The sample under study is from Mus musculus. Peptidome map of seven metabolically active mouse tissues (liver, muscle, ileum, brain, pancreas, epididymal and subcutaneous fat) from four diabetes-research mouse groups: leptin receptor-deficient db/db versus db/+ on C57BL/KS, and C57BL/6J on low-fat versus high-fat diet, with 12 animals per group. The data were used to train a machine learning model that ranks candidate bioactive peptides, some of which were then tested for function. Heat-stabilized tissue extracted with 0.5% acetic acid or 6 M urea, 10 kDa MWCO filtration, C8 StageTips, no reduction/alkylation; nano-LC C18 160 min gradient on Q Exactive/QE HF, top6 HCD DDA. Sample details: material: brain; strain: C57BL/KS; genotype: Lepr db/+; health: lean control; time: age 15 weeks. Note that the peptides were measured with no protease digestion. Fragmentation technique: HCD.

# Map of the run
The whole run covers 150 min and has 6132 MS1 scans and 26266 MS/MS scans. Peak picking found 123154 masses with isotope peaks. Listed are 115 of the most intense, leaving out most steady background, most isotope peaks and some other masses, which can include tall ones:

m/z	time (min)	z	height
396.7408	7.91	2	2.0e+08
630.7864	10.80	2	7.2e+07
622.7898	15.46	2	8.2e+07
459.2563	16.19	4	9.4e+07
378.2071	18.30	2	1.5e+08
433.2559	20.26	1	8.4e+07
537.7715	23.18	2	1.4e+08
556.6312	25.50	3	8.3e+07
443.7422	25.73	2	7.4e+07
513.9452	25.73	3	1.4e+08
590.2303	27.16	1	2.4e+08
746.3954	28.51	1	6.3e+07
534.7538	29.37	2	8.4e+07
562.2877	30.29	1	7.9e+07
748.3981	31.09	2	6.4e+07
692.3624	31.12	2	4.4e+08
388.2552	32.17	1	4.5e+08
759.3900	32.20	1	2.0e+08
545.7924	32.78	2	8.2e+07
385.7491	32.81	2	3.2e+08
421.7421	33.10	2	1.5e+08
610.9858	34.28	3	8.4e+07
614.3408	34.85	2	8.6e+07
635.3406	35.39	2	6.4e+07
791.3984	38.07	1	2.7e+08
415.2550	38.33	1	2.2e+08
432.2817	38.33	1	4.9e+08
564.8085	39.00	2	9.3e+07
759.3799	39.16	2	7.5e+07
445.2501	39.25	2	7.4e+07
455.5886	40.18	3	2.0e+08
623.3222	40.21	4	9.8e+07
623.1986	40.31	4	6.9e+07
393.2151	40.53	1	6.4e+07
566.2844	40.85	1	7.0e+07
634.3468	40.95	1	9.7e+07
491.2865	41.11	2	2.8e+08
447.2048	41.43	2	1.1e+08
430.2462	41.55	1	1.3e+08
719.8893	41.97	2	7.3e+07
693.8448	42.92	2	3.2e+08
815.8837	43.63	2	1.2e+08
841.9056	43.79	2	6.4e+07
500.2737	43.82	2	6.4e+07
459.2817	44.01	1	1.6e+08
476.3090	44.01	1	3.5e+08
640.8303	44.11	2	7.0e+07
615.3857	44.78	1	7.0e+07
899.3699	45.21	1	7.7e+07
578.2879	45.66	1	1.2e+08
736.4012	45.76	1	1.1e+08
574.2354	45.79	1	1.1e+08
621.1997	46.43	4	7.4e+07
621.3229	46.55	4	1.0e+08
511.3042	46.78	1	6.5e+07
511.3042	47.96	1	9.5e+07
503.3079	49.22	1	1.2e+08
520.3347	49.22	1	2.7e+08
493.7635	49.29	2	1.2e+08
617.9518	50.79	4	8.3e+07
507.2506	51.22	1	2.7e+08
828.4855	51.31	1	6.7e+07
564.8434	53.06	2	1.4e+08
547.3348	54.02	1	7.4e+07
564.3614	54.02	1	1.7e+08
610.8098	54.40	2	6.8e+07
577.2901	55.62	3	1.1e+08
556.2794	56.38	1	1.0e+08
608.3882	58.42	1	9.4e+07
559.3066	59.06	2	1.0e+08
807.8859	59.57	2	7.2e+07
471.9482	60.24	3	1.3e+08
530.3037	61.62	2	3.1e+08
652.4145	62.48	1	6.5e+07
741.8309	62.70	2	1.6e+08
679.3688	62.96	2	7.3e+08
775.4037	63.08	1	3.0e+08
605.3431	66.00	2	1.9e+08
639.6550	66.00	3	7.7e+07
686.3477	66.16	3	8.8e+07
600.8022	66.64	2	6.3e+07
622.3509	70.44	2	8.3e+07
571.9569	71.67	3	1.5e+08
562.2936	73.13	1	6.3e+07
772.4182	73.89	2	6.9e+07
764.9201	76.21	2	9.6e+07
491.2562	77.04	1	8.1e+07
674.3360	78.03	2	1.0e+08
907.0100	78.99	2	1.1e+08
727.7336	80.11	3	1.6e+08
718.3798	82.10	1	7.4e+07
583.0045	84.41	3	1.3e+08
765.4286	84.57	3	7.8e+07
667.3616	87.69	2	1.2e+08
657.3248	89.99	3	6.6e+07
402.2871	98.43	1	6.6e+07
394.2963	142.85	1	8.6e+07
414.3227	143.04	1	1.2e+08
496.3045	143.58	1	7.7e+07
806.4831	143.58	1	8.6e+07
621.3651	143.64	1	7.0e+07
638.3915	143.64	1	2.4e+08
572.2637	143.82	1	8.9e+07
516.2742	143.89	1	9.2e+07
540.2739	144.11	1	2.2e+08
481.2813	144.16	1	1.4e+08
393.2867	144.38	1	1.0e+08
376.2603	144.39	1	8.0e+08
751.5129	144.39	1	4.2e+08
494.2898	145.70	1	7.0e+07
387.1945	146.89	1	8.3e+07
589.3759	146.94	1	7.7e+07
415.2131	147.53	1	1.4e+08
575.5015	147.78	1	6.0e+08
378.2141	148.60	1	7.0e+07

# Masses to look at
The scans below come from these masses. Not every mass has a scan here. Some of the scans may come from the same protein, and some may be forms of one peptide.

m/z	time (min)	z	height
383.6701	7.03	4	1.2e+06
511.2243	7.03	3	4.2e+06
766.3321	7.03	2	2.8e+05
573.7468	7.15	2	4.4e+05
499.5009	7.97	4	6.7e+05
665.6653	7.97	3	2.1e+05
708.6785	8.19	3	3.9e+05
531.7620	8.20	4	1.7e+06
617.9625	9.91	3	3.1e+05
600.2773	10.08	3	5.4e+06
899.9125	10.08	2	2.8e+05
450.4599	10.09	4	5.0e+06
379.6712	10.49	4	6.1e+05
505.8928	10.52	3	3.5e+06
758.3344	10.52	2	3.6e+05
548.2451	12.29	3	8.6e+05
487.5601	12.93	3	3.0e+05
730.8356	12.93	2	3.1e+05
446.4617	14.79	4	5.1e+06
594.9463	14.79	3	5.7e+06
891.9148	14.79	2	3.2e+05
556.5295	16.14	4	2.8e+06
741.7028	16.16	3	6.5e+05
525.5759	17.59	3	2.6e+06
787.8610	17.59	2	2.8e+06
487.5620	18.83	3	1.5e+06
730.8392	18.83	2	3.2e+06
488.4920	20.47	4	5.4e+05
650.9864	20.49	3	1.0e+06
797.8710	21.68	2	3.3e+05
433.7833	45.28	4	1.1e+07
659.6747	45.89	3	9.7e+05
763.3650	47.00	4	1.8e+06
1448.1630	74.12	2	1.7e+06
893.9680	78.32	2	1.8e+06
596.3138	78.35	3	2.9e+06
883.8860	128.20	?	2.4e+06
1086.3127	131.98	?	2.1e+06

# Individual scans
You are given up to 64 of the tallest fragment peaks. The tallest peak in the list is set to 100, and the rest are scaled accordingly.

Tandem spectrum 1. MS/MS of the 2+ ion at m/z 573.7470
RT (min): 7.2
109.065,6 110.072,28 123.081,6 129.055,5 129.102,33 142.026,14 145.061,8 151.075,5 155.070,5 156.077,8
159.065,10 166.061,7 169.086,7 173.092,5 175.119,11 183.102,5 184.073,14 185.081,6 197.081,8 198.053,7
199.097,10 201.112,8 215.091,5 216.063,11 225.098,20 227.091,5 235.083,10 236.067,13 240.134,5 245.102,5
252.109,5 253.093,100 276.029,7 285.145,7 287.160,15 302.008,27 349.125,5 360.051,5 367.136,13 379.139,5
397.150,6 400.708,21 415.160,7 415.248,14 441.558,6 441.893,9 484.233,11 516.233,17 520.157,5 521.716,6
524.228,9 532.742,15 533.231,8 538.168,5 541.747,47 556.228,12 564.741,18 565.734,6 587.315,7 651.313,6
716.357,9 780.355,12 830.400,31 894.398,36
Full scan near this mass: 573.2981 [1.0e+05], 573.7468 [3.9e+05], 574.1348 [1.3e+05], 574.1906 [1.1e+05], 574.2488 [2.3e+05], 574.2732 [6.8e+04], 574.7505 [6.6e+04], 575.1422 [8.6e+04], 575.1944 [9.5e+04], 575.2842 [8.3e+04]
Marked peaks: 175.119 -> y1, 651.313 -> y5, 780.355 -> y6, 894.398 -> y7, 516.233 -> y8++, 253.093 -> b2, 367.136 -> b3, 587.315 -> y5-CH4SO, 716.357 -> y6-CH4SO, 830.400 -> y7-CH4SO, 484.233 -> y8-CH4SO++, 235.083 -> b2-H2O, 349.125 -> b3-H2O, 225.098 -> a2, 541.747 -> prec-CH4SO++, 564.741 -> prec-H2O++, 110.072 -> Imm-H
Best hit: DHNEEM(ox)VTR, 0.99
Protein: Secretogranin-1 (Chgb, P16014)

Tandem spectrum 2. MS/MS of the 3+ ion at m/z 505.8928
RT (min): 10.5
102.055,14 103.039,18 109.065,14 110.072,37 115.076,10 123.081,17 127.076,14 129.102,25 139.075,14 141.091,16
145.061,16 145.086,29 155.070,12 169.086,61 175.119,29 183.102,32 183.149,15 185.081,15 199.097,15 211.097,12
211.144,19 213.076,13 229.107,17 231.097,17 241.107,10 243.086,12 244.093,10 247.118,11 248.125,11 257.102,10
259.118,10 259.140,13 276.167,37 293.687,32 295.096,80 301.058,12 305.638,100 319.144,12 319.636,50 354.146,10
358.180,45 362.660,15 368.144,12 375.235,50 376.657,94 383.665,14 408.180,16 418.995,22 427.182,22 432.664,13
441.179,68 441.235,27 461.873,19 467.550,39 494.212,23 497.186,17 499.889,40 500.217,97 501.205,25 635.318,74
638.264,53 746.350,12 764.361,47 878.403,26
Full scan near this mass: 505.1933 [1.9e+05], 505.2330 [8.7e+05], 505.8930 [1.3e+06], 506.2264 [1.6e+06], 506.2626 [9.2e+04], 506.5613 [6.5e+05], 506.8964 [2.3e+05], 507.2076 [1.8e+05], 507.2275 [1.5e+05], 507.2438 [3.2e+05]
Marked peaks: 175.119 -> y1, 276.167 -> y2, 375.235 -> y3, 635.318 -> y5, 764.361 -> y6, 878.403 -> y7, 467.550 -> y11+++, 501.205 -> b4, 638.264 -> b5, 319.636 -> b5++, 376.657 -> b6++, 441.179 -> b7++, 259.140 -> y2-NH3, 746.350 -> y6-H2O, 185.081 -> b3-NH3++, 368.144 -> b6-NH3++, 432.664 -> b7-NH3++, 497.186 -> b8-NH3++, 358.180 -> a3, 499.889 -> prec-H2O+++, 500.217 -> prec-NH3+++, 244.093 -> int(NE), 102.055 -> Imm-E, 110.072 -> Imm-H
Best hit: DNRDHNEEMVTR, 0.99
Protein: Secretogranin-1 (Chgb, P16014)

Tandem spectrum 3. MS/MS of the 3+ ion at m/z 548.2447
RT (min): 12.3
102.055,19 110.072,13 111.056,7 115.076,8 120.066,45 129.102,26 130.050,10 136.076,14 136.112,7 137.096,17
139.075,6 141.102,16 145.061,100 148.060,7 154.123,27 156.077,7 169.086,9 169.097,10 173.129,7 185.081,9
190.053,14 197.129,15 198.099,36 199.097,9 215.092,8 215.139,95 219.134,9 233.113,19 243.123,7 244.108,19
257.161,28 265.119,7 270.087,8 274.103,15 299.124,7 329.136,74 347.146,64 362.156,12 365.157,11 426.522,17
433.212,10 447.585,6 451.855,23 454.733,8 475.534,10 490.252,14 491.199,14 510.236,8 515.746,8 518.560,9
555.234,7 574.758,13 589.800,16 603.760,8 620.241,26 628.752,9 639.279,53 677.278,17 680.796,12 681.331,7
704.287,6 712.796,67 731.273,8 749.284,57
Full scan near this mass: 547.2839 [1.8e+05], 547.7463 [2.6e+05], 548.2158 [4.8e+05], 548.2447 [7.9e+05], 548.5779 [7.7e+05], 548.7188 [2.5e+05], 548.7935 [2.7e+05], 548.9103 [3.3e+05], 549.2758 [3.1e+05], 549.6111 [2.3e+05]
Marked peaks: 120.066 -> y1, 219.134 -> y2, 169.097 -> b2, 510.236 -> b9++, 574.758 -> b10++, 639.279 -> b11++, 712.796 -> b12++, 102.055 -> y1-H2O, 704.287 -> b12-NH3++, 141.102 -> a2, 110.072 -> Imm-H
Best hit: APVDNRDHNEEM(ox)VT, 0.90
Protein: Secretogranin-1 (Chgb, P16014)

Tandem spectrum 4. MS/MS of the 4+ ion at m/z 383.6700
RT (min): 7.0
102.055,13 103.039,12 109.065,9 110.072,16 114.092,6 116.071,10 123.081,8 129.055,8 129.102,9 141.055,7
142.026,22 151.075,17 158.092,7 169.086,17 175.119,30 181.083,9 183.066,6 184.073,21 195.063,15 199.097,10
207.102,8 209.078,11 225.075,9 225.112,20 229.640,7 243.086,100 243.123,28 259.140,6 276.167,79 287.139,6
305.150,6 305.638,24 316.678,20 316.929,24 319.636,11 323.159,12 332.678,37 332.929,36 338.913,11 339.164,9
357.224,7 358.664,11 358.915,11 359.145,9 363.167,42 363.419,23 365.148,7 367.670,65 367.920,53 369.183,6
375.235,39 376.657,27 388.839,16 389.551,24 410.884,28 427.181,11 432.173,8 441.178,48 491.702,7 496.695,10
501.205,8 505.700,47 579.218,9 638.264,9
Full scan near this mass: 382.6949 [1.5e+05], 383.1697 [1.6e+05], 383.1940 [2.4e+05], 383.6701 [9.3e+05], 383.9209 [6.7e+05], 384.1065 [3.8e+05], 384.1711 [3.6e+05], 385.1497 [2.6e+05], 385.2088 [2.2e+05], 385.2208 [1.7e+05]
Relative to scan 2, this peptide measures about 15.99 Da heavier. Recurring here: scan 2's b4, b5, b5++, b6++, b7++, y1, y2 and y3.
Marked peaks: 175.119 -> y1, 276.167 -> y2, 375.235 -> y3, 501.205 -> b4, 638.264 -> b5, 319.636 -> b5++, 376.657 -> b6++, 441.178 -> b7++, 505.700 -> b8++, 579.218 -> b9++, 158.092 -> y1-NH3, 259.140 -> y2-NH3, 357.224 -> y3-H2O, 432.173 -> b7-H2O++, 496.695 -> b8-H2O++, 367.670 -> prec-CH4SO++++, 102.055 -> Imm-E, 110.072 -> Imm-H, 367.920 -> prec-CH4SO++++ isotope
Best hit: DNRDHNEEM(ox)VTR, 0.99
Protein: Secretogranin-1 (Chgb, P16014)

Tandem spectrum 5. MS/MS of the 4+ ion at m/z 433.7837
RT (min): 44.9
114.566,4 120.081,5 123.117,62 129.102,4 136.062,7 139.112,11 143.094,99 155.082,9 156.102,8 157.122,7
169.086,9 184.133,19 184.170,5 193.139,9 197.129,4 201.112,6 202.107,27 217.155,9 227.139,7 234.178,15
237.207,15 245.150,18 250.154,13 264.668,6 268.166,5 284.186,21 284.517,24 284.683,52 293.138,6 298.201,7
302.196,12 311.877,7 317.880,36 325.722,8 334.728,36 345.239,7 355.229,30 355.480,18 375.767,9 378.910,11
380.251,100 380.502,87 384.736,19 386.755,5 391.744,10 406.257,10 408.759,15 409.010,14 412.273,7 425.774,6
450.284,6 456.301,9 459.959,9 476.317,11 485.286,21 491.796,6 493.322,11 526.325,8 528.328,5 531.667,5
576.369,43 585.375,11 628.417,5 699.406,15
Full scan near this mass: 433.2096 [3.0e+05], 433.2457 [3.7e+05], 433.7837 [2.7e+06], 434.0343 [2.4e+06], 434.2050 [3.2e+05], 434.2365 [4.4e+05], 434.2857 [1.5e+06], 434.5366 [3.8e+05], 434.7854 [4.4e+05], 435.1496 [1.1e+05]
Marked peaks: none
Best hit: unknown

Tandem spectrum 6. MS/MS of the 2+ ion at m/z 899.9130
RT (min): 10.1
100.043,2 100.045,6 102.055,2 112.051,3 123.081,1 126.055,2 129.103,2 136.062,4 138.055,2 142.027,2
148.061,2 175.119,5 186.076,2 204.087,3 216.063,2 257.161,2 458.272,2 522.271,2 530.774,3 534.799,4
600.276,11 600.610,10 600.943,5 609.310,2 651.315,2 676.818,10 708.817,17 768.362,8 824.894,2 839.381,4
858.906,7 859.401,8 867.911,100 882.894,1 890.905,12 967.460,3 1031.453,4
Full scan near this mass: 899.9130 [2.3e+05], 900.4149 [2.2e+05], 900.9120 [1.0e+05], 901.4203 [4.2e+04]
Marked peaks: 175.119 -> y1, 522.271 -> y4, 651.315 -> y5, 1031.453 -> y8, 708.817 -> y11++, 768.362 -> b7, 458.272 -> y4-CH4SO, 967.460 -> y8-CH4SO, 676.818 -> y11-CH4SO++, 867.911 -> prec-CH4SO++, 890.905 -> prec-H2O++, 102.055 -> Imm-E
Best hit: APVDNRDHNEEM(ox)VTR, 0.90
Protein: Secretogranin-1 (Chgb, P16014)

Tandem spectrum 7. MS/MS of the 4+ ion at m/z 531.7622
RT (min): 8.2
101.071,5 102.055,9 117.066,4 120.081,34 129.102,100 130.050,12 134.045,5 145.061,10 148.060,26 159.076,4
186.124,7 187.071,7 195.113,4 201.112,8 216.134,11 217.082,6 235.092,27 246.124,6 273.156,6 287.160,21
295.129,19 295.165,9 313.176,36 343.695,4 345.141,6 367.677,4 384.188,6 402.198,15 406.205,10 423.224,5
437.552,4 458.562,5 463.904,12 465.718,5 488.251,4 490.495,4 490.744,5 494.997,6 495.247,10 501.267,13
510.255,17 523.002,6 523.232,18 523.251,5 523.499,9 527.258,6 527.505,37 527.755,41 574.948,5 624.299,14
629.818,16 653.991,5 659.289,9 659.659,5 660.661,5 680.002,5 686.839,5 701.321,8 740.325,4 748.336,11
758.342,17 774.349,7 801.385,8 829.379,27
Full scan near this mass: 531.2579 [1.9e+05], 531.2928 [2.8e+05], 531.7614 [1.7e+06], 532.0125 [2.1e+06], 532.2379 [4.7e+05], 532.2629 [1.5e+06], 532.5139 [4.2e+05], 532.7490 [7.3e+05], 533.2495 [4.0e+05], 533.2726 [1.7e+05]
Marked peaks: 148.060 -> y1, 295.129 -> y2, 423.224 -> y3, 510.255 -> y4, 624.299 -> y5, 748.336 -> y13++, 574.948 -> y15+++, 660.661 -> y17+++, 145.061 -> b2, 273.156 -> b3, 402.198 -> b4, 501.267 -> b5, 343.695 -> b7++, 629.818 -> b12++, 686.839 -> b13++, 659.659 -> b18+++, 130.050 -> y1-H2O, 367.677 -> y6-H2O++, 384.188 -> b4-H2O, 117.066 -> a2, 527.258 -> prec-H2O++++, 527.505 -> prec-NH3++++, 101.071 -> Imm-Q, 102.055 -> Imm-E, 120.081 -> Imm-F, 527.755 -> prec-NH3++++ isotope
Best hit: SGKEVKGEEKGENQNSKFE, 0.99
Protein: Secretogranin-1 (Chgb, P16014)

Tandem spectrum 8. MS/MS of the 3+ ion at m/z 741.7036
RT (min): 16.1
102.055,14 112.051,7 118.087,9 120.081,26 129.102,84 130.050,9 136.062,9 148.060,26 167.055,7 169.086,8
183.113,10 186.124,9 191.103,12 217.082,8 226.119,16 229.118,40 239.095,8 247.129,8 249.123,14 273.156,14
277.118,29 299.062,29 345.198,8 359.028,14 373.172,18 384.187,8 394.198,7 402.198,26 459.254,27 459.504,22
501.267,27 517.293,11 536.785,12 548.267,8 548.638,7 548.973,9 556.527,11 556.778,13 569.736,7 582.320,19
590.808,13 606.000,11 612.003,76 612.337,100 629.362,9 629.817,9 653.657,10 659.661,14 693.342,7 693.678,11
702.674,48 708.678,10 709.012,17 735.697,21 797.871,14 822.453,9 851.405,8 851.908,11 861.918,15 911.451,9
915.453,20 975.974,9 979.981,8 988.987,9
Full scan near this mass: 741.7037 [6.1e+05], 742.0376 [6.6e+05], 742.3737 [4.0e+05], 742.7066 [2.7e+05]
Relative to scan 7, this peptide measures about 99.07 Da heavier. The peaks in common include scan 7's b3, b4, b5 and b12++. Shifted by that mass, divided by the ion's charge: scan 7's y1 to 247.129 (y2 here), y2 to 394.198 (y3 here), y13++ to 797.871 (y14++ here), y17+++ to 693.678 (y18+++ here).
Marked peaks: 118.087 -> y1, 247.129 -> y2, 394.198 -> y3, 797.871 -> y14++, 861.918 -> y15++, 911.451 -> y16++, 975.974 -> y17++, 693.678 -> y18+++, 273.156 -> b3, 402.198 -> b4, 501.267 -> b5, 629.362 -> b6, 536.785 -> b10++, 629.817 -> b12++, 851.405 -> b16++, 915.453 -> b17++, 988.987 -> b18++, 229.118 -> y2-H2O, 384.187 -> b4-H2O, 612.337 -> b6-NH3, 556.778 -> b11-NH3++, 979.981 -> b18-H2O++, 735.697 -> prec-H2O+++, 102.055 -> Imm-E, 120.081 -> Imm-F, 851.908 -> b16++ isotope
Best hit: SGKEVKGEEKGENQNSKFEV, 0.99
Protein: Secretogranin-1 (Chgb, P16014)

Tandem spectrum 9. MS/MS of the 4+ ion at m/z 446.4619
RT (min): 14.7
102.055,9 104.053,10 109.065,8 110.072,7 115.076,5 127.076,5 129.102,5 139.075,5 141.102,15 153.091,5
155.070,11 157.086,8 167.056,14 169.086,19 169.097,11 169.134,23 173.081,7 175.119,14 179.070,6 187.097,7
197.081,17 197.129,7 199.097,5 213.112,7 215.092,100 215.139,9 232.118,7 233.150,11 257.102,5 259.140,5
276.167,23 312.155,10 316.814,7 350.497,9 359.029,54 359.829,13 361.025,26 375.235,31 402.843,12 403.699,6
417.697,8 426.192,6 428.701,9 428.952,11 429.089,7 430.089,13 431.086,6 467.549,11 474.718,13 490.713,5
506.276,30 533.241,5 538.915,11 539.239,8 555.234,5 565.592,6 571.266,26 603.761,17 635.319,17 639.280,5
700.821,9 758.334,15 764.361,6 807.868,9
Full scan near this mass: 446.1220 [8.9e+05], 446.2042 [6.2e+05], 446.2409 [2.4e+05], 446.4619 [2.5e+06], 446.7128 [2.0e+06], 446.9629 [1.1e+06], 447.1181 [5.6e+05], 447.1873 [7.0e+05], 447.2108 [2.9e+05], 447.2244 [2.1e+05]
Against scan 6, this peptide measures about 15.99 Da lighter. Recurring here: scan 6's y1. Shifted by that mass, divided by the ion's charge: scan 6's y4 to 506.276, y5 to 635.319, y11++ to 700.821.
Marked peaks: 175.119 -> y1, 276.167 -> y2, 375.235 -> y3, 506.276 -> y4, 635.319 -> y5, 764.361 -> y6, 700.821 -> y11++, 467.549 -> y11+++, 758.334 -> y12++, 807.868 -> y13++, 538.915 -> y13+++, 571.266 -> y14+++, 428.701 -> y14++++, 169.097 -> b2, 639.280 -> b11++, 259.140 -> y2-NH3, 141.102 -> a2, 312.155 -> int(PVD), 102.055 -> Imm-E, 104.053 -> Imm-M, 110.072 -> Imm-H, 428.952 -> y14++++ isotope
Best hit: APVDNRDHNEEMVTR, 0.99
Protein: Secretogranin-1 (Chgb, P16014)

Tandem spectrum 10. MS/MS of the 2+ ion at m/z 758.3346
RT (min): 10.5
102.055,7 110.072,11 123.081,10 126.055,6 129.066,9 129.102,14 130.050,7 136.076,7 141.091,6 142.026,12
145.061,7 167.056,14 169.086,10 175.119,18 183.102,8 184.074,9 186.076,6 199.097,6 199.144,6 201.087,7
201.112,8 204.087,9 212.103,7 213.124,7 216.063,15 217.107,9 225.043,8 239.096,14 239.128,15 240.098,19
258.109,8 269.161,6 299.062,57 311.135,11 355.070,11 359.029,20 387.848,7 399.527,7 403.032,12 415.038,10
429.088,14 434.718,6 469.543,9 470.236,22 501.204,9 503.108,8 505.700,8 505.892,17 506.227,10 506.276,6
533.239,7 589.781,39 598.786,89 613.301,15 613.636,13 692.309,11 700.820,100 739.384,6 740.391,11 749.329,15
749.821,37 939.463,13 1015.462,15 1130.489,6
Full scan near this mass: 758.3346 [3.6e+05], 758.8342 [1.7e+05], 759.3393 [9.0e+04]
Against scan 4, the neutral mass is about 16.00 Da lighter. The peaks in common include that scan's b4, b8++ and y1.
Marked peaks: 175.119 -> y1, 506.276 -> y4, 1015.462 -> y8, 1130.489 -> y9, 700.820 -> y11++, 501.204 -> b4, 505.700 -> b8++, 692.309 -> y11-NH3++, 749.329 -> prec-H2O++, 749.821 -> prec-NH3++, 102.055 -> Imm-E, 110.072 -> Imm-H
Best hit: DNRDHNEEMVTR, 0.90
Protein: Secretogranin-1 (Chgb, P16014)

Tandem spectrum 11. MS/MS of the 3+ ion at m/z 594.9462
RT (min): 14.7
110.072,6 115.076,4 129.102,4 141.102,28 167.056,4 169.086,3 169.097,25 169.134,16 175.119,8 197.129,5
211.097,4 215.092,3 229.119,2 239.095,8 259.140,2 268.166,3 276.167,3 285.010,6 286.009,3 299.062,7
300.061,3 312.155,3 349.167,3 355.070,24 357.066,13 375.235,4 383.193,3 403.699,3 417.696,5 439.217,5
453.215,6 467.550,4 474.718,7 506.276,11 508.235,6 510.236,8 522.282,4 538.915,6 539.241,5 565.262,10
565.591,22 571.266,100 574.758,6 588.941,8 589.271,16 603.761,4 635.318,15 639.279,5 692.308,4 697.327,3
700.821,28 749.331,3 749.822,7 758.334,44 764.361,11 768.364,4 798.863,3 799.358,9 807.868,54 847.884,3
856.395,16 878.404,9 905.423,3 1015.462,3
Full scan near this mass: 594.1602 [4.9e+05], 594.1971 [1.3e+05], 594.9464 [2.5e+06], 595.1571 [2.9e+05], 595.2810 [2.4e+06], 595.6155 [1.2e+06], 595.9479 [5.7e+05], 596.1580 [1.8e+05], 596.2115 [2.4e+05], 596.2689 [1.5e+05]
Same neutral mass as scan 9, in a different charge state and at about the same time. Shared peaks include scan 9's y4, y5, y6, y11++, y12++, y13++, y13+++ and y14+++.
Marked peaks: 175.119 -> y1, 276.167 -> y2, 375.235 -> y3, 506.276 -> y4, 635.318 -> y5, 764.361 -> y6, 878.404 -> y7, 1015.462 -> y8, 508.235 -> y8++, 700.821 -> y11++, 758.334 -> y12++, 807.868 -> y13++, 538.915 -> y13+++, 856.395 -> y14++, 571.266 -> y14+++, 169.097 -> b2, 268.166 -> b3, 383.193 -> b4, 768.364 -> b7, 905.423 -> b8, 453.215 -> b8++, 510.236 -> b9++, 574.758 -> b10++, 639.279 -> b11++, 259.140 -> y2-NH3, 692.308 -> y11-NH3++, 749.331 -> y12-H2O++, 749.822 -> y12-NH3++, 798.863 -> y13-H2O++, 799.358 -> y13-NH3++, 847.884 -> y14-NH3++, 141.102 -> a2, 588.941 -> prec-H2O+++, 589.271 -> prec-NH3+++, 169.134 -> int(PV-CO), 197.129 -> int(PV), 312.155 -> int(PVD), 697.327 -> int(PVDNRD), 110.072 -> Imm-H
Best hit: APVDNRDHNEEMVTR, 0.99
Protein: Secretogranin-1 (Chgb, P16014)

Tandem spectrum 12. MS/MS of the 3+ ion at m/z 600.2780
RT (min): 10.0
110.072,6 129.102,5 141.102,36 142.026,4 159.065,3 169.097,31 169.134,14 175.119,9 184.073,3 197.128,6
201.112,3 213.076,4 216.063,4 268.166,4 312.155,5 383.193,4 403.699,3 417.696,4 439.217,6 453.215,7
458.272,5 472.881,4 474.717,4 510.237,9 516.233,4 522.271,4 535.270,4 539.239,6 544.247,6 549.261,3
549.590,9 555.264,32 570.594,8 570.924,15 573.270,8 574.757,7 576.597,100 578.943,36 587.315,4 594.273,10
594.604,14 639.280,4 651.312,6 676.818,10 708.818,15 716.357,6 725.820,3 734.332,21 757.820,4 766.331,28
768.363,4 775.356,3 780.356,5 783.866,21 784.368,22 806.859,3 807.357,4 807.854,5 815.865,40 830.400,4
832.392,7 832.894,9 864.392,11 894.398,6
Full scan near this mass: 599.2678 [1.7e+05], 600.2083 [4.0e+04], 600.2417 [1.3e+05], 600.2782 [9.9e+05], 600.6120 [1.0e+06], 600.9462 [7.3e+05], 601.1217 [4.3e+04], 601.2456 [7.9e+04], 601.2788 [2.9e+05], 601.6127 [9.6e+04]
The same neutral mass as scan 6, at another charge and at about the same time. Recurring here: scan 6's b7, y1, y4, y5 and y11++.
Marked peaks: 175.119 -> y1, 522.271 -> y4, 651.312 -> y5, 780.356 -> y6, 894.398 -> y7, 516.233 -> y8++, 708.818 -> y11++, 766.331 -> y12++, 815.865 -> y13++, 544.247 -> y13+++, 864.392 -> y14++, 576.597 -> y14+++, 169.097 -> b2, 268.166 -> b3, 383.193 -> b4, 768.363 -> b7, 453.215 -> b8++, 510.237 -> b9++, 574.757 -> b10++, 639.280 -> b11++, 458.272 -> y4-CH4SO, 587.315 -> y5-CH4SO, 716.357 -> y6-CH4SO, 830.400 -> y7-CH4SO, 676.818 -> y11-CH4SO++, 734.332 -> y12-CH4SO++, 757.820 -> y12-NH3++, 783.866 -> y13-CH4SO++, 806.859 -> y13-H2O++, 807.357 -> y13-NH3++, 832.392 -> y14-CH4SO++, 141.102 -> a2, 578.943 -> prec-CH4SO+++, 594.273 -> prec-H2O+++, 594.604 -> prec-NH3+++, 312.155 -> int(PVD), 110.072 -> Imm-H, 784.368 -> y13-CH4SO++ isotope, 807.854 -> y13-NH3++ isotope, 832.894 -> y14-CH4SO++ isotope
Best hit: APVDNRDHNEEM(ox)VTR, 0.99
Protein: Secretogranin-1 (Chgb, P16014)

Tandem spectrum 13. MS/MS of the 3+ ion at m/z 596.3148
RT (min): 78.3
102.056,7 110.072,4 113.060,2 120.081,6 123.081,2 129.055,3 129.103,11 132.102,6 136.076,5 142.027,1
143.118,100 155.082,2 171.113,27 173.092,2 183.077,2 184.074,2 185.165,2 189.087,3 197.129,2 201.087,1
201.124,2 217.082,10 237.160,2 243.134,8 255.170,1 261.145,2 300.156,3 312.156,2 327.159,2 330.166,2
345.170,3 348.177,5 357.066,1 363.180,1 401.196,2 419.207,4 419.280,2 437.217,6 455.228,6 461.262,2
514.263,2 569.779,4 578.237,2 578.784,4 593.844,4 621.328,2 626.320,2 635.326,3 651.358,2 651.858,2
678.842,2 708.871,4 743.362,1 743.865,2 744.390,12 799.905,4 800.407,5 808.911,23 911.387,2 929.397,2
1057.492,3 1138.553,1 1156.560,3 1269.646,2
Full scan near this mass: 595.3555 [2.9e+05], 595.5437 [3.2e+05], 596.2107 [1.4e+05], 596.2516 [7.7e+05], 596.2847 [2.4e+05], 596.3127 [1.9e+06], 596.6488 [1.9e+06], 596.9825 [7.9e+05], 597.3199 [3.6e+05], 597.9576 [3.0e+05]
Marked peaks: 132.102 -> y1, 261.145 -> y2, 348.177 -> y3, 461.262 -> y4, 593.844 -> y10++, 651.358 -> y11++, 708.871 -> y12++, 744.390 -> y13++, 808.911 -> y14++, 171.113 -> b2, 300.156 -> b3, 243.134 -> y2-H2O, 330.166 -> y3-H2O, 799.905 -> y14-H2O++, 143.118 -> a2, 173.092 -> int(EA-CO), 183.077 -> int(EA-H2O), 189.087 -> int(SE-CO), 201.087 -> int(EA), 201.124 -> int(IS), 217.082 -> int(SE), 102.056 -> Imm-E, 651.858 -> y11++ isotope, 800.407 -> y14-H2O++ isotope
Best hit: GIEADDDRLNKVISEL, 0.99
Protein: Large ribosomal subunit protein P2 (Rplp2, P99027)

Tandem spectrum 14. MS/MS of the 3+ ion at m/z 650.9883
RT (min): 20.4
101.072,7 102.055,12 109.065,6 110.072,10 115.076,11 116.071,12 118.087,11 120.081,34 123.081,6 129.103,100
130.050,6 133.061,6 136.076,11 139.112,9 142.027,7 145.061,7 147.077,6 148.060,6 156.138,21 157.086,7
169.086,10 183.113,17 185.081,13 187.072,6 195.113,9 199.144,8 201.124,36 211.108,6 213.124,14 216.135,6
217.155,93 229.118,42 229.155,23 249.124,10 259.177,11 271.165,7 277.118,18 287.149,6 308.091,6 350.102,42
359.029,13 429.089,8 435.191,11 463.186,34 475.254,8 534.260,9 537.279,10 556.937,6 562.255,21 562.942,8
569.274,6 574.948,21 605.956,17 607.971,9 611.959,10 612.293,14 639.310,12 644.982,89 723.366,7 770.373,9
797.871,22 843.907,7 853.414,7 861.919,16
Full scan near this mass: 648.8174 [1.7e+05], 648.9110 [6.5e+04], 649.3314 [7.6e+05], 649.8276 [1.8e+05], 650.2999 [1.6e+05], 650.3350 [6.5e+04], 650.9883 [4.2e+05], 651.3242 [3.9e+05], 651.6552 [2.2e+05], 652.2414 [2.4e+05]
Compared with scan 8, the neutral mass is about 272.15 Da lighter. Recurring here: that scan's y1, y14++ and y15++. Moved by the same mass: scan 8's b5 to 229.118 (b2 here).
Marked peaks: 118.087 -> y1, 723.366 -> y6, 797.871 -> y14++, 861.919 -> y15++, 574.948 -> y15+++, 607.971 -> y16+++, 229.118 -> b2, 211.108 -> b2-H2O, 770.373 -> b14-H2O++, 843.907 -> b15-H2O++, 102.055 -> a1, 201.124 -> a2, 644.982 -> prec-H2O+++, 101.072 -> Imm-Q, 120.081 -> Imm-F
Best hit: EVKGEEKGENQNSKFEV, 0.90
Protein: Secretogranin-1 (Chgb, P16014)

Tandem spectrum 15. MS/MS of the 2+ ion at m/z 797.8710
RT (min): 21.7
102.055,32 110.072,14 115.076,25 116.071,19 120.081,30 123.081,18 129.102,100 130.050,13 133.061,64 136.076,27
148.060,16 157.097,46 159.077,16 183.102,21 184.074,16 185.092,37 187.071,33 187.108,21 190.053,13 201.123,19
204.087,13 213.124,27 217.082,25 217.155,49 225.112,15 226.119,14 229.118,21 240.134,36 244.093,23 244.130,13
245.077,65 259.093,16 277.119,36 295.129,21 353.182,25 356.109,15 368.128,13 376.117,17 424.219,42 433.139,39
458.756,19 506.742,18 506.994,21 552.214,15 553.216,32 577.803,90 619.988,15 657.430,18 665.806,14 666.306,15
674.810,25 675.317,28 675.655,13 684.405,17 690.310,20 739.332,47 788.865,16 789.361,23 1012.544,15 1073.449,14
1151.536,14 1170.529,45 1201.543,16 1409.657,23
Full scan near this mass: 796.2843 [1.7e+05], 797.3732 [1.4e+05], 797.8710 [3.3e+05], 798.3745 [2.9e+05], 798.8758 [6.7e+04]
Marked peaks: 1151.536 -> y10, 187.071 -> b2, 1073.449 -> b10, 1201.543 -> b11, 674.810 -> b12++, 739.332 -> b13++, 229.118 -> y2-H2O, 665.806 -> b12-H2O++, 159.077 -> a2, 788.865 -> prec-H2O++, 789.361 -> prec-NH3++, 102.055 -> Imm-E, 120.081 -> Imm-F, 666.306 -> b12-H2O++ isotope, 675.317 -> b12++ isotope
Best hit: GEEKGENQNSKFEV, 0.90
Protein: Secretogranin-1 (Chgb, P16014)
Apparently also in the isolation window: SPPAAPGPKDSPGETDA, 2+, precursor 797.37. Ions: 185.092 -> b2, 353.182 -> b4, 424.219 -> b5, 1170.529 -> y12, 1409.657 -> y15

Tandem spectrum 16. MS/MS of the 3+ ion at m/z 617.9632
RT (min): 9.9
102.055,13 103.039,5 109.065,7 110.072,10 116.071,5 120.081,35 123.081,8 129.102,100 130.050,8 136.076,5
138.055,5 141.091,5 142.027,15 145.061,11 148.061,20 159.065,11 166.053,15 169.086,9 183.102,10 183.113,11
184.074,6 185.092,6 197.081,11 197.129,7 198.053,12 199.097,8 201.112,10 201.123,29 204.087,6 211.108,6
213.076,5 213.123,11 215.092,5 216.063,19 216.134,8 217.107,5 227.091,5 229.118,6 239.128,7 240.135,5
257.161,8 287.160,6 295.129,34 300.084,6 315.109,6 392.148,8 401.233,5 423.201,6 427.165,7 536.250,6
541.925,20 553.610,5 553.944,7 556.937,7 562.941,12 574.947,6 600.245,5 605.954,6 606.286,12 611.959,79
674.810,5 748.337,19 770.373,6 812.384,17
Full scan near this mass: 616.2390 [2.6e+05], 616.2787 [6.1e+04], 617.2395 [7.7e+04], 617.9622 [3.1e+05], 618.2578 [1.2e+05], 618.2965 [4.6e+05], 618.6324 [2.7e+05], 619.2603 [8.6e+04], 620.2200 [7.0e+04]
Relative to scan 14, this peptide measures about 99.08 Da lighter. The peaks in common include that scan's b2. Moved by the same mass, divided by the ion's charge: scan 14's y14++ to 748.337 (y13++ here), y15++ to 812.384 (y14++ here), y15+++ to 541.925 (y14+++ here), y16+++ to 574.947 (y15+++ here).
Marked peaks: 148.061 -> y1, 295.129 -> y2, 748.337 -> y13++, 812.384 -> y14++, 541.925 -> y14+++, 574.947 -> y15+++, 229.118 -> b2, 130.050 -> y1-H2O, 606.286 -> y5-H2O, 211.108 -> b2-H2O, 770.373 -> b14-H2O++, 102.055 -> a1, 201.123 -> a2, 611.959 -> prec-H2O+++, 120.081 -> Imm-F
Best hit: EVKGEEKGENQNSKFE, 0.90
Protein: Secretogranin-1 (Chgb, P16014)

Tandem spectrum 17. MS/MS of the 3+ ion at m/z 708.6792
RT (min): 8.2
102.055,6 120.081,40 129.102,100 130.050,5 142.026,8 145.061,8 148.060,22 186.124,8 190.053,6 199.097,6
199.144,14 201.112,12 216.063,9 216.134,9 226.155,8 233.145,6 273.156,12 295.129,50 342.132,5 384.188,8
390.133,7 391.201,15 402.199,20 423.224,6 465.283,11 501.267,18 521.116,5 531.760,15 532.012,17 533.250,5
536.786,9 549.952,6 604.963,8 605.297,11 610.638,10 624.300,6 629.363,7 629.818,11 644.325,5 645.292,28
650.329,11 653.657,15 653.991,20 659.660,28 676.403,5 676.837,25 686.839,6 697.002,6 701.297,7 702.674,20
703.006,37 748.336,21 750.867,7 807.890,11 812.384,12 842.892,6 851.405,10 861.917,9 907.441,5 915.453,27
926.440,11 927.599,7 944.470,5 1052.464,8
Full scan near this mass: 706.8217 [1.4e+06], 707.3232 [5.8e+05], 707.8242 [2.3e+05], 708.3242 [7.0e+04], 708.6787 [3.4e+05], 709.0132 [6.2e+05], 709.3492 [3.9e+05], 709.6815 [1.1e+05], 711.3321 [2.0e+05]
Same neutral mass as scan 7, at another charge and at about the same time. Shared peaks include scan 7's b5, b12++, b13++, y1, y2, y3, y5 and y13++.
Marked peaks: 148.060 -> y1, 295.129 -> y2, 423.224 -> y3, 624.300 -> y5, 1052.464 -> y9, 748.336 -> y13++, 812.384 -> y14++, 861.917 -> y15++, 926.440 -> y16++, 145.061 -> b2, 273.156 -> b3, 402.199 -> b4, 501.267 -> b5, 629.363 -> b6, 944.470 -> b9, 536.786 -> b10++, 629.818 -> b12++, 686.839 -> b13++, 750.867 -> b14++, 807.890 -> b15++, 851.405 -> b16++, 915.453 -> b17++, 130.050 -> y1-H2O, 384.188 -> b4-H2O, 842.892 -> b16-NH3++, 702.674 -> prec-H2O+++, 703.006 -> prec-NH3+++, 186.124 -> int(GK), 216.134 -> int(SK), 102.055 -> Imm-E, 120.081 -> Imm-F
Best hit: SGKEVKGEEKGENQNSKFE, 0.99
Protein: Secretogranin-1 (Chgb, P16014)

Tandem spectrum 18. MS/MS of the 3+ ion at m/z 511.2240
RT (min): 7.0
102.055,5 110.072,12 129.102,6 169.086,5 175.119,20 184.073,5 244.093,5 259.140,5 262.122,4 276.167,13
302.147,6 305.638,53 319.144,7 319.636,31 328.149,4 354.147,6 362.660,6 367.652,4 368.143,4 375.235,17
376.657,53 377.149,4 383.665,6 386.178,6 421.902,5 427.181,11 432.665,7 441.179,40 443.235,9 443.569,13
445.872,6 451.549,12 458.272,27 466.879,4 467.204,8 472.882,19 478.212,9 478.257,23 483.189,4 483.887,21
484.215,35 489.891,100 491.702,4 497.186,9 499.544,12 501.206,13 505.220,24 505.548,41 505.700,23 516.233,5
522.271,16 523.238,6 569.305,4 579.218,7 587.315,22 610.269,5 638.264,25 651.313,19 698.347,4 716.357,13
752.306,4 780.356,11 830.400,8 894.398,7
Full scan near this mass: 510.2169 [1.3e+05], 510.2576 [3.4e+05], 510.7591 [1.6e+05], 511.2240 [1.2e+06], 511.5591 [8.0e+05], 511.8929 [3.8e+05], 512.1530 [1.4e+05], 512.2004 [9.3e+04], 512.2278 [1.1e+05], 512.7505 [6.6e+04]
The same neutral mass as scan 4, at another charge and at about the same time. Shared peaks include that scan's b5++, b6++, b7++, b8++, b9++, y1, y2 and y3.
Marked peaks: 175.119 -> y1, 276.167 -> y2, 375.235 -> y3, 522.271 -> y4, 651.313 -> y5, 780.356 -> y6, 894.398 -> y7, 516.233 -> y8++, 472.882 -> y11+++, 386.178 -> b3, 501.206 -> b4, 638.264 -> b5, 319.636 -> b5++, 752.306 -> b6, 376.657 -> b6++, 441.179 -> b7++, 505.700 -> b8++, 579.218 -> b9++, 259.140 -> y2-NH3, 458.272 -> y4-CH4SO, 587.315 -> y5-CH4SO, 716.357 -> y6-CH4SO, 830.400 -> y7-CH4SO, 367.652 -> b6-H2O++, 368.143 -> b6-NH3++, 432.665 -> b7-NH3++, 497.186 -> b8-NH3++, 610.269 -> a5, 489.891 -> prec-CH4SO+++, 505.220 -> prec-H2O+++, 505.548 -> prec-NH3+++, 244.093 -> int(NE), 523.238 -> int(NRDH), 102.055 -> Imm-E, 110.072 -> Imm-H
Best hit: DNRDHNEEM(ox)VTR, 0.99
Protein: Secretogranin-1 (Chgb, P16014)

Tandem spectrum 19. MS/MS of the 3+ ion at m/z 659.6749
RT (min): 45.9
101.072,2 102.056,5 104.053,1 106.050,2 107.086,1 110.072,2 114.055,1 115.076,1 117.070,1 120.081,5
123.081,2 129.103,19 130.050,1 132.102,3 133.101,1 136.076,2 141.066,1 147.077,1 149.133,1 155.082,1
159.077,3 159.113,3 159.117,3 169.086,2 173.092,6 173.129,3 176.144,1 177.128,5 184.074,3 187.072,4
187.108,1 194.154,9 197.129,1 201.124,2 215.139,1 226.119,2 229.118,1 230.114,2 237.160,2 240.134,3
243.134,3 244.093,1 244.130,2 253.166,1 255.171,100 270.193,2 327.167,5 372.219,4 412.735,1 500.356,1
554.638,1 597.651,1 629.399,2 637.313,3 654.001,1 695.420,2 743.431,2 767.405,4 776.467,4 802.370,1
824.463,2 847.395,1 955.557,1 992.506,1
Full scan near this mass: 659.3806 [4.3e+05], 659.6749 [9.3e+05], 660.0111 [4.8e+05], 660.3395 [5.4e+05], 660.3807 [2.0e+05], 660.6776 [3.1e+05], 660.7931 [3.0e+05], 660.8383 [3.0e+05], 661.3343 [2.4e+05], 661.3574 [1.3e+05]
Marked peaks: 132.102 -> y1, 500.356 -> y4, 629.399 -> y5, 776.467 -> y6, 767.405 -> y13++, 554.638 -> y14+++, 597.651 -> y15+++, 187.072 -> b2, 159.077 -> a2, 654.001 -> prec-NH3+++, 101.072 -> Imm-Q, 102.056 -> Imm-E, 120.081 -> Imm-F
Best hit: GEEKGENQNSKFEVRLL, 0.90
Protein: Secretogranin-1 (Chgb, P16014)

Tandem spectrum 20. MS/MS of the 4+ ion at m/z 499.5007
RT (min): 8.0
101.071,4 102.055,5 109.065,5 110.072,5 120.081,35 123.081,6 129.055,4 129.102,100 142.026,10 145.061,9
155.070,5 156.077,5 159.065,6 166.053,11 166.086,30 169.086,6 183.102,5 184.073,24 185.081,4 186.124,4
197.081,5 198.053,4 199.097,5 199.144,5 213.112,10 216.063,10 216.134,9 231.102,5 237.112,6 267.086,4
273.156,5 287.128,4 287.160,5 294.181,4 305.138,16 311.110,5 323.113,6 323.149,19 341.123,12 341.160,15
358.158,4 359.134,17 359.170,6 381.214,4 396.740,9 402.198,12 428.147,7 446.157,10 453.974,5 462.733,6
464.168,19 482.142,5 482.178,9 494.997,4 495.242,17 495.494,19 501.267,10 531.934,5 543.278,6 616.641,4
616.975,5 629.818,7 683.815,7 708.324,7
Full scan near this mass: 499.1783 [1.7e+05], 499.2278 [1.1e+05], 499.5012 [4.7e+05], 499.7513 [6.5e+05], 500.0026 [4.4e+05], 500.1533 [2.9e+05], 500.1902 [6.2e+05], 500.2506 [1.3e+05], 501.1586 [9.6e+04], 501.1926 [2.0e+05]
Against scan 17, this peptide measures about 129.04 Da lighter. Shared peaks include that scan's b2, b3, b4, b5 and b12++. Moved by the same mass, divided by the ion's charge: that scan's y2 to 166.086 (y1 here), y3 to 294.181 (y2 here), y13++ to 683.815 (y12++ here).
Marked peaks: 166.086 -> y1, 294.181 -> y2, 381.214 -> y3, 683.815 -> y12++, 531.934 -> y14+++, 145.061 -> b2, 273.156 -> b3, 402.198 -> b4, 501.267 -> b5, 629.818 -> b12++, 494.997 -> prec-H2O++++, 495.242 -> prec-NH3++++, 101.071 -> Imm-Q, 102.055 -> Imm-E, 120.081 -> Imm-F, 495.494 -> prec-NH3++++ isotope
Best hit: SGKEVKGEEKGENQNSKF, 0.99
Protein: Secretogranin-1 (Chgb, P16014)

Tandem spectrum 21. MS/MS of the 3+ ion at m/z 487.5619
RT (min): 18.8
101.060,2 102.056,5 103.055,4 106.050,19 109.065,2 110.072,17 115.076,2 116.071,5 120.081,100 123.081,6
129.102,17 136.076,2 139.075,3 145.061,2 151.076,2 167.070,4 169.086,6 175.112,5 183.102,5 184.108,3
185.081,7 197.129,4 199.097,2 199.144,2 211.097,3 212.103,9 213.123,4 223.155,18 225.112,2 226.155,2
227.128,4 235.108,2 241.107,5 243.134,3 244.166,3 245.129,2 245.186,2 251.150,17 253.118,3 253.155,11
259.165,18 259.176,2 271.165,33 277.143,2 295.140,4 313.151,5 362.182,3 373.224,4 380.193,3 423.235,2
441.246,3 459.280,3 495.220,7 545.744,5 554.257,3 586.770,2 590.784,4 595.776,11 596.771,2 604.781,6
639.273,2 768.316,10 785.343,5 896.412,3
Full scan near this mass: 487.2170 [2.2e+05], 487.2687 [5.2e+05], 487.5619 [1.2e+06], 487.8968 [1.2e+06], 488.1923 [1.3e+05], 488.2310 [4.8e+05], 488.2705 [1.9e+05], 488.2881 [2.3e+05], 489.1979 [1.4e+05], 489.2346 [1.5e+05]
Marked peaks: 106.050 -> y1, 253.118 -> y2, 251.150 -> b2, 380.193 -> b3, 495.220 -> b4, 639.273 -> b6, 768.316 -> b7, 896.412 -> b8, 554.257 -> b10++, 604.781 -> b11++, 235.108 -> y2-H2O, 362.182 -> b3-H2O, 545.744 -> b10-NH3++, 595.776 -> b11-H2O++, 223.155 -> a2, 145.061 -> int(SG), 184.108 -> int(PN-CO), 212.103 -> int(PN), 226.155 -> int(KP), 243.134 -> int(IE), 295.140 -> int(PNT-H2O), 313.151 -> int(PNT), 441.246 -> int(KPNT), 102.056 -> Imm-E, 110.072 -> Imm-H, 120.081 -> Imm-F
Best hit: HIEDSGEKPNTFS, 0.99
Protein: Secretogranin-1 (Chgb, P16014)

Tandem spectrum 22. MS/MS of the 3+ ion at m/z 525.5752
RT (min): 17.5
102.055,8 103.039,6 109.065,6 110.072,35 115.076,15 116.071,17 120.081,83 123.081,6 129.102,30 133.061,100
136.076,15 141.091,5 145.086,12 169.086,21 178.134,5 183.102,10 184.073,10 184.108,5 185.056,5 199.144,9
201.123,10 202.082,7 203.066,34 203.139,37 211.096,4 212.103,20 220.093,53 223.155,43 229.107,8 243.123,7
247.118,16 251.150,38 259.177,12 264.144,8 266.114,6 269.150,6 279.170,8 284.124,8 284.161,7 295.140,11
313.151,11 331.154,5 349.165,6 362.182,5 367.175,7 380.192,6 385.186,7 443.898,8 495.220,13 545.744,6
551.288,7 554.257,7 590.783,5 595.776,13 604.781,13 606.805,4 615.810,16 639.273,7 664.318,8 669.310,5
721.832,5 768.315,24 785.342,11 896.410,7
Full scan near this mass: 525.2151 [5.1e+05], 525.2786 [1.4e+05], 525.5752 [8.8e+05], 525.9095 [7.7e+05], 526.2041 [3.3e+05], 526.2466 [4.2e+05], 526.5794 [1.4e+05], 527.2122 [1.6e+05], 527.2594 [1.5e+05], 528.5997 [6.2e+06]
Against scan 21, this peptide measures about 114.04 Da heavier. Shared peaks include that scan's b2, b3, b4, b6, b7, b8, b10++ and b11++. Moved by the same mass: scan 21's y1 to 220.093 (y2 here).
Marked peaks: 133.061 -> y1, 220.093 -> y2, 251.150 -> b2, 380.192 -> b3, 495.220 -> b4, 639.273 -> b6, 768.315 -> b7, 896.410 -> b8, 554.257 -> b10++, 604.781 -> b11++, 721.832 -> b13++, 202.082 -> y2-H2O, 203.066 -> y2-NH3, 362.182 -> b3-H2O, 545.744 -> b10-NH3++, 595.776 -> b11-H2O++, 669.310 -> b12-H2O++, 223.155 -> a2, 184.108 -> int(PN-CO), 212.103 -> int(PN), 295.140 -> int(PNT-H2O), 313.151 -> int(PNT), 102.055 -> Imm-E, 110.072 -> Imm-H, 120.081 -> Imm-F
Best hit: HIEDSGEKPNTFSN, 0.99
Protein: Secretogranin-1 (Chgb, P16014)

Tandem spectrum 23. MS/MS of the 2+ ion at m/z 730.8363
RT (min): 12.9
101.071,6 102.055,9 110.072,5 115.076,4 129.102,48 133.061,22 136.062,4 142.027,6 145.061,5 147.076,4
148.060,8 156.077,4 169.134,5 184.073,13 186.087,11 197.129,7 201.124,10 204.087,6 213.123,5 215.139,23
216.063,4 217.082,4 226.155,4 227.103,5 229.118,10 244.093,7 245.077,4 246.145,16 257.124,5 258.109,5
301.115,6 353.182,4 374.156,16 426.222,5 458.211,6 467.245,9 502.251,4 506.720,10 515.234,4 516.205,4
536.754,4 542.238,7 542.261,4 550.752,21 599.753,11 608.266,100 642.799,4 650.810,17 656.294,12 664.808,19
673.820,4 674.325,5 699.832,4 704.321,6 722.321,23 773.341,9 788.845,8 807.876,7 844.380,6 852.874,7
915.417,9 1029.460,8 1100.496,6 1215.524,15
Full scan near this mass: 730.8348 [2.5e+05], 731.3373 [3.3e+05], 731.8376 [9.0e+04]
Marked peaks: 133.061 -> y1, 246.145 -> y2, 245.077 -> b2, 516.205 -> b4, 773.341 -> b6, 844.380 -> b7, 915.417 -> b8, 458.211 -> b8++, 1029.460 -> b9, 515.234 -> b9++, 1100.496 -> b10, 550.752 -> b10++, 1215.524 -> b11, 608.266 -> b11++, 664.808 -> b12++, 229.118 -> y2-NH3, 506.720 -> b9-NH3++, 542.238 -> b10-NH3++, 599.753 -> b11-NH3++, 656.294 -> b12-NH3++, 217.082 -> a2, 722.321 -> prec-NH3++, 186.087 -> int(AN), 257.124 -> int(AAN), 301.115 -> int(NAD), 102.055 -> Imm-E
Best hit: DERDKEAANADIN, 0.99
Protein: Succinate--CoA ligase [ADP-forming] subunit beta, mitochondrial (Sucla2, Q9Z2I9)

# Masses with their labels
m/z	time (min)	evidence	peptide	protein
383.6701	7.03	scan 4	DNRDHNEEM(ox)VTR	Chgb
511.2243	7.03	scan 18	DNRDHNEEM(ox)VTR	Chgb
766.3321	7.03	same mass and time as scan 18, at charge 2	DNRDHNEEM(ox)VTR	Chgb
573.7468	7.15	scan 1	DHNEEM(ox)VTR	Chgb
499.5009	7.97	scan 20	SGKEVKGEEKGENQNSKF	Chgb
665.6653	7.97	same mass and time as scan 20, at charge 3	SGKEVKGEEKGENQNSKF	Chgb
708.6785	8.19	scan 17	SGKEVKGEEKGENQNSKFE	Chgb
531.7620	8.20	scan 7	SGKEVKGEEKGENQNSKFE	Chgb
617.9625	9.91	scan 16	EVKGEEKGENQNSKFE	Chgb
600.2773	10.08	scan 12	APVDNRDHNEEM(ox)VTR	Chgb
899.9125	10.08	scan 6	APVDNRDHNEEM(ox)VTR	Chgb
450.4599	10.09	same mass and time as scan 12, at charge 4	APVDNRDHNEEM(ox)VTR	Chgb
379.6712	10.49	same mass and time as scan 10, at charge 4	DNRDHNEEMVTR	Chgb
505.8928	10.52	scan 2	DNRDHNEEMVTR	Chgb
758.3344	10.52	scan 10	DNRDHNEEMVTR	Chgb
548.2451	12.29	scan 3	APVDNRDHNEEM(ox)VT	Chgb
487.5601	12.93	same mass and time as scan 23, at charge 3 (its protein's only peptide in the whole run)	DERDKEAANADIN	Sucla2 (rests on one peptide)
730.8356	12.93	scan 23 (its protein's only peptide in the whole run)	DERDKEAANADIN	Sucla2 (rests on one peptide)
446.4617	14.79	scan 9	APVDNRDHNEEMVTR	Chgb
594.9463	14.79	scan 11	APVDNRDHNEEMVTR	Chgb
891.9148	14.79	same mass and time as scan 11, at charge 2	APVDNRDHNEEMVTR	Chgb
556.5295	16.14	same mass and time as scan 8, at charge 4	SGKEVKGEEKGENQNSKFEV	Chgb
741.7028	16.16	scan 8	SGKEVKGEEKGENQNSKFEV	Chgb
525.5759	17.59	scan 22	HIEDSGEKPNTFSN	Chgb
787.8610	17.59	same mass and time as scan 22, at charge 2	HIEDSGEKPNTFSN	Chgb
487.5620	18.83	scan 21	HIEDSGEKPNTFS	Chgb
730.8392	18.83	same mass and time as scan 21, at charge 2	HIEDSGEKPNTFS	Chgb
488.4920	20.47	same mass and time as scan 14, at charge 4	EVKGEEKGENQNSKFEV	Chgb
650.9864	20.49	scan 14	EVKGEEKGENQNSKFEV	Chgb
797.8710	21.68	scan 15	GEEKGENQNSKFEV	Chgb
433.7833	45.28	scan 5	no label	-
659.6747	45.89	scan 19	GEEKGENQNSKFEVRLL	Chgb
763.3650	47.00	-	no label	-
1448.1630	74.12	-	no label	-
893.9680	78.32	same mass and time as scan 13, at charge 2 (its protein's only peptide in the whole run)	GIEADDDRLNKVISEL	Rplp2 (rests on one peptide)
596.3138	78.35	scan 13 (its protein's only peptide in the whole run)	GIEADDDRLNKVISEL	Rplp2 (rests on one peptide)
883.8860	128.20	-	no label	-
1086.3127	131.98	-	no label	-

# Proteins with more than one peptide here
- Scans 1, 2, 3, 4, 6, 7, 8, 9, 10, 11, 12, 14, 15, 16, 17, 18, 19, 20, 21 and 22: 13 peptides of Secretogranin-1 (Chgb, P16014). These scans cover residues 21-35, 64-86 and 186-199 of its 677 residues.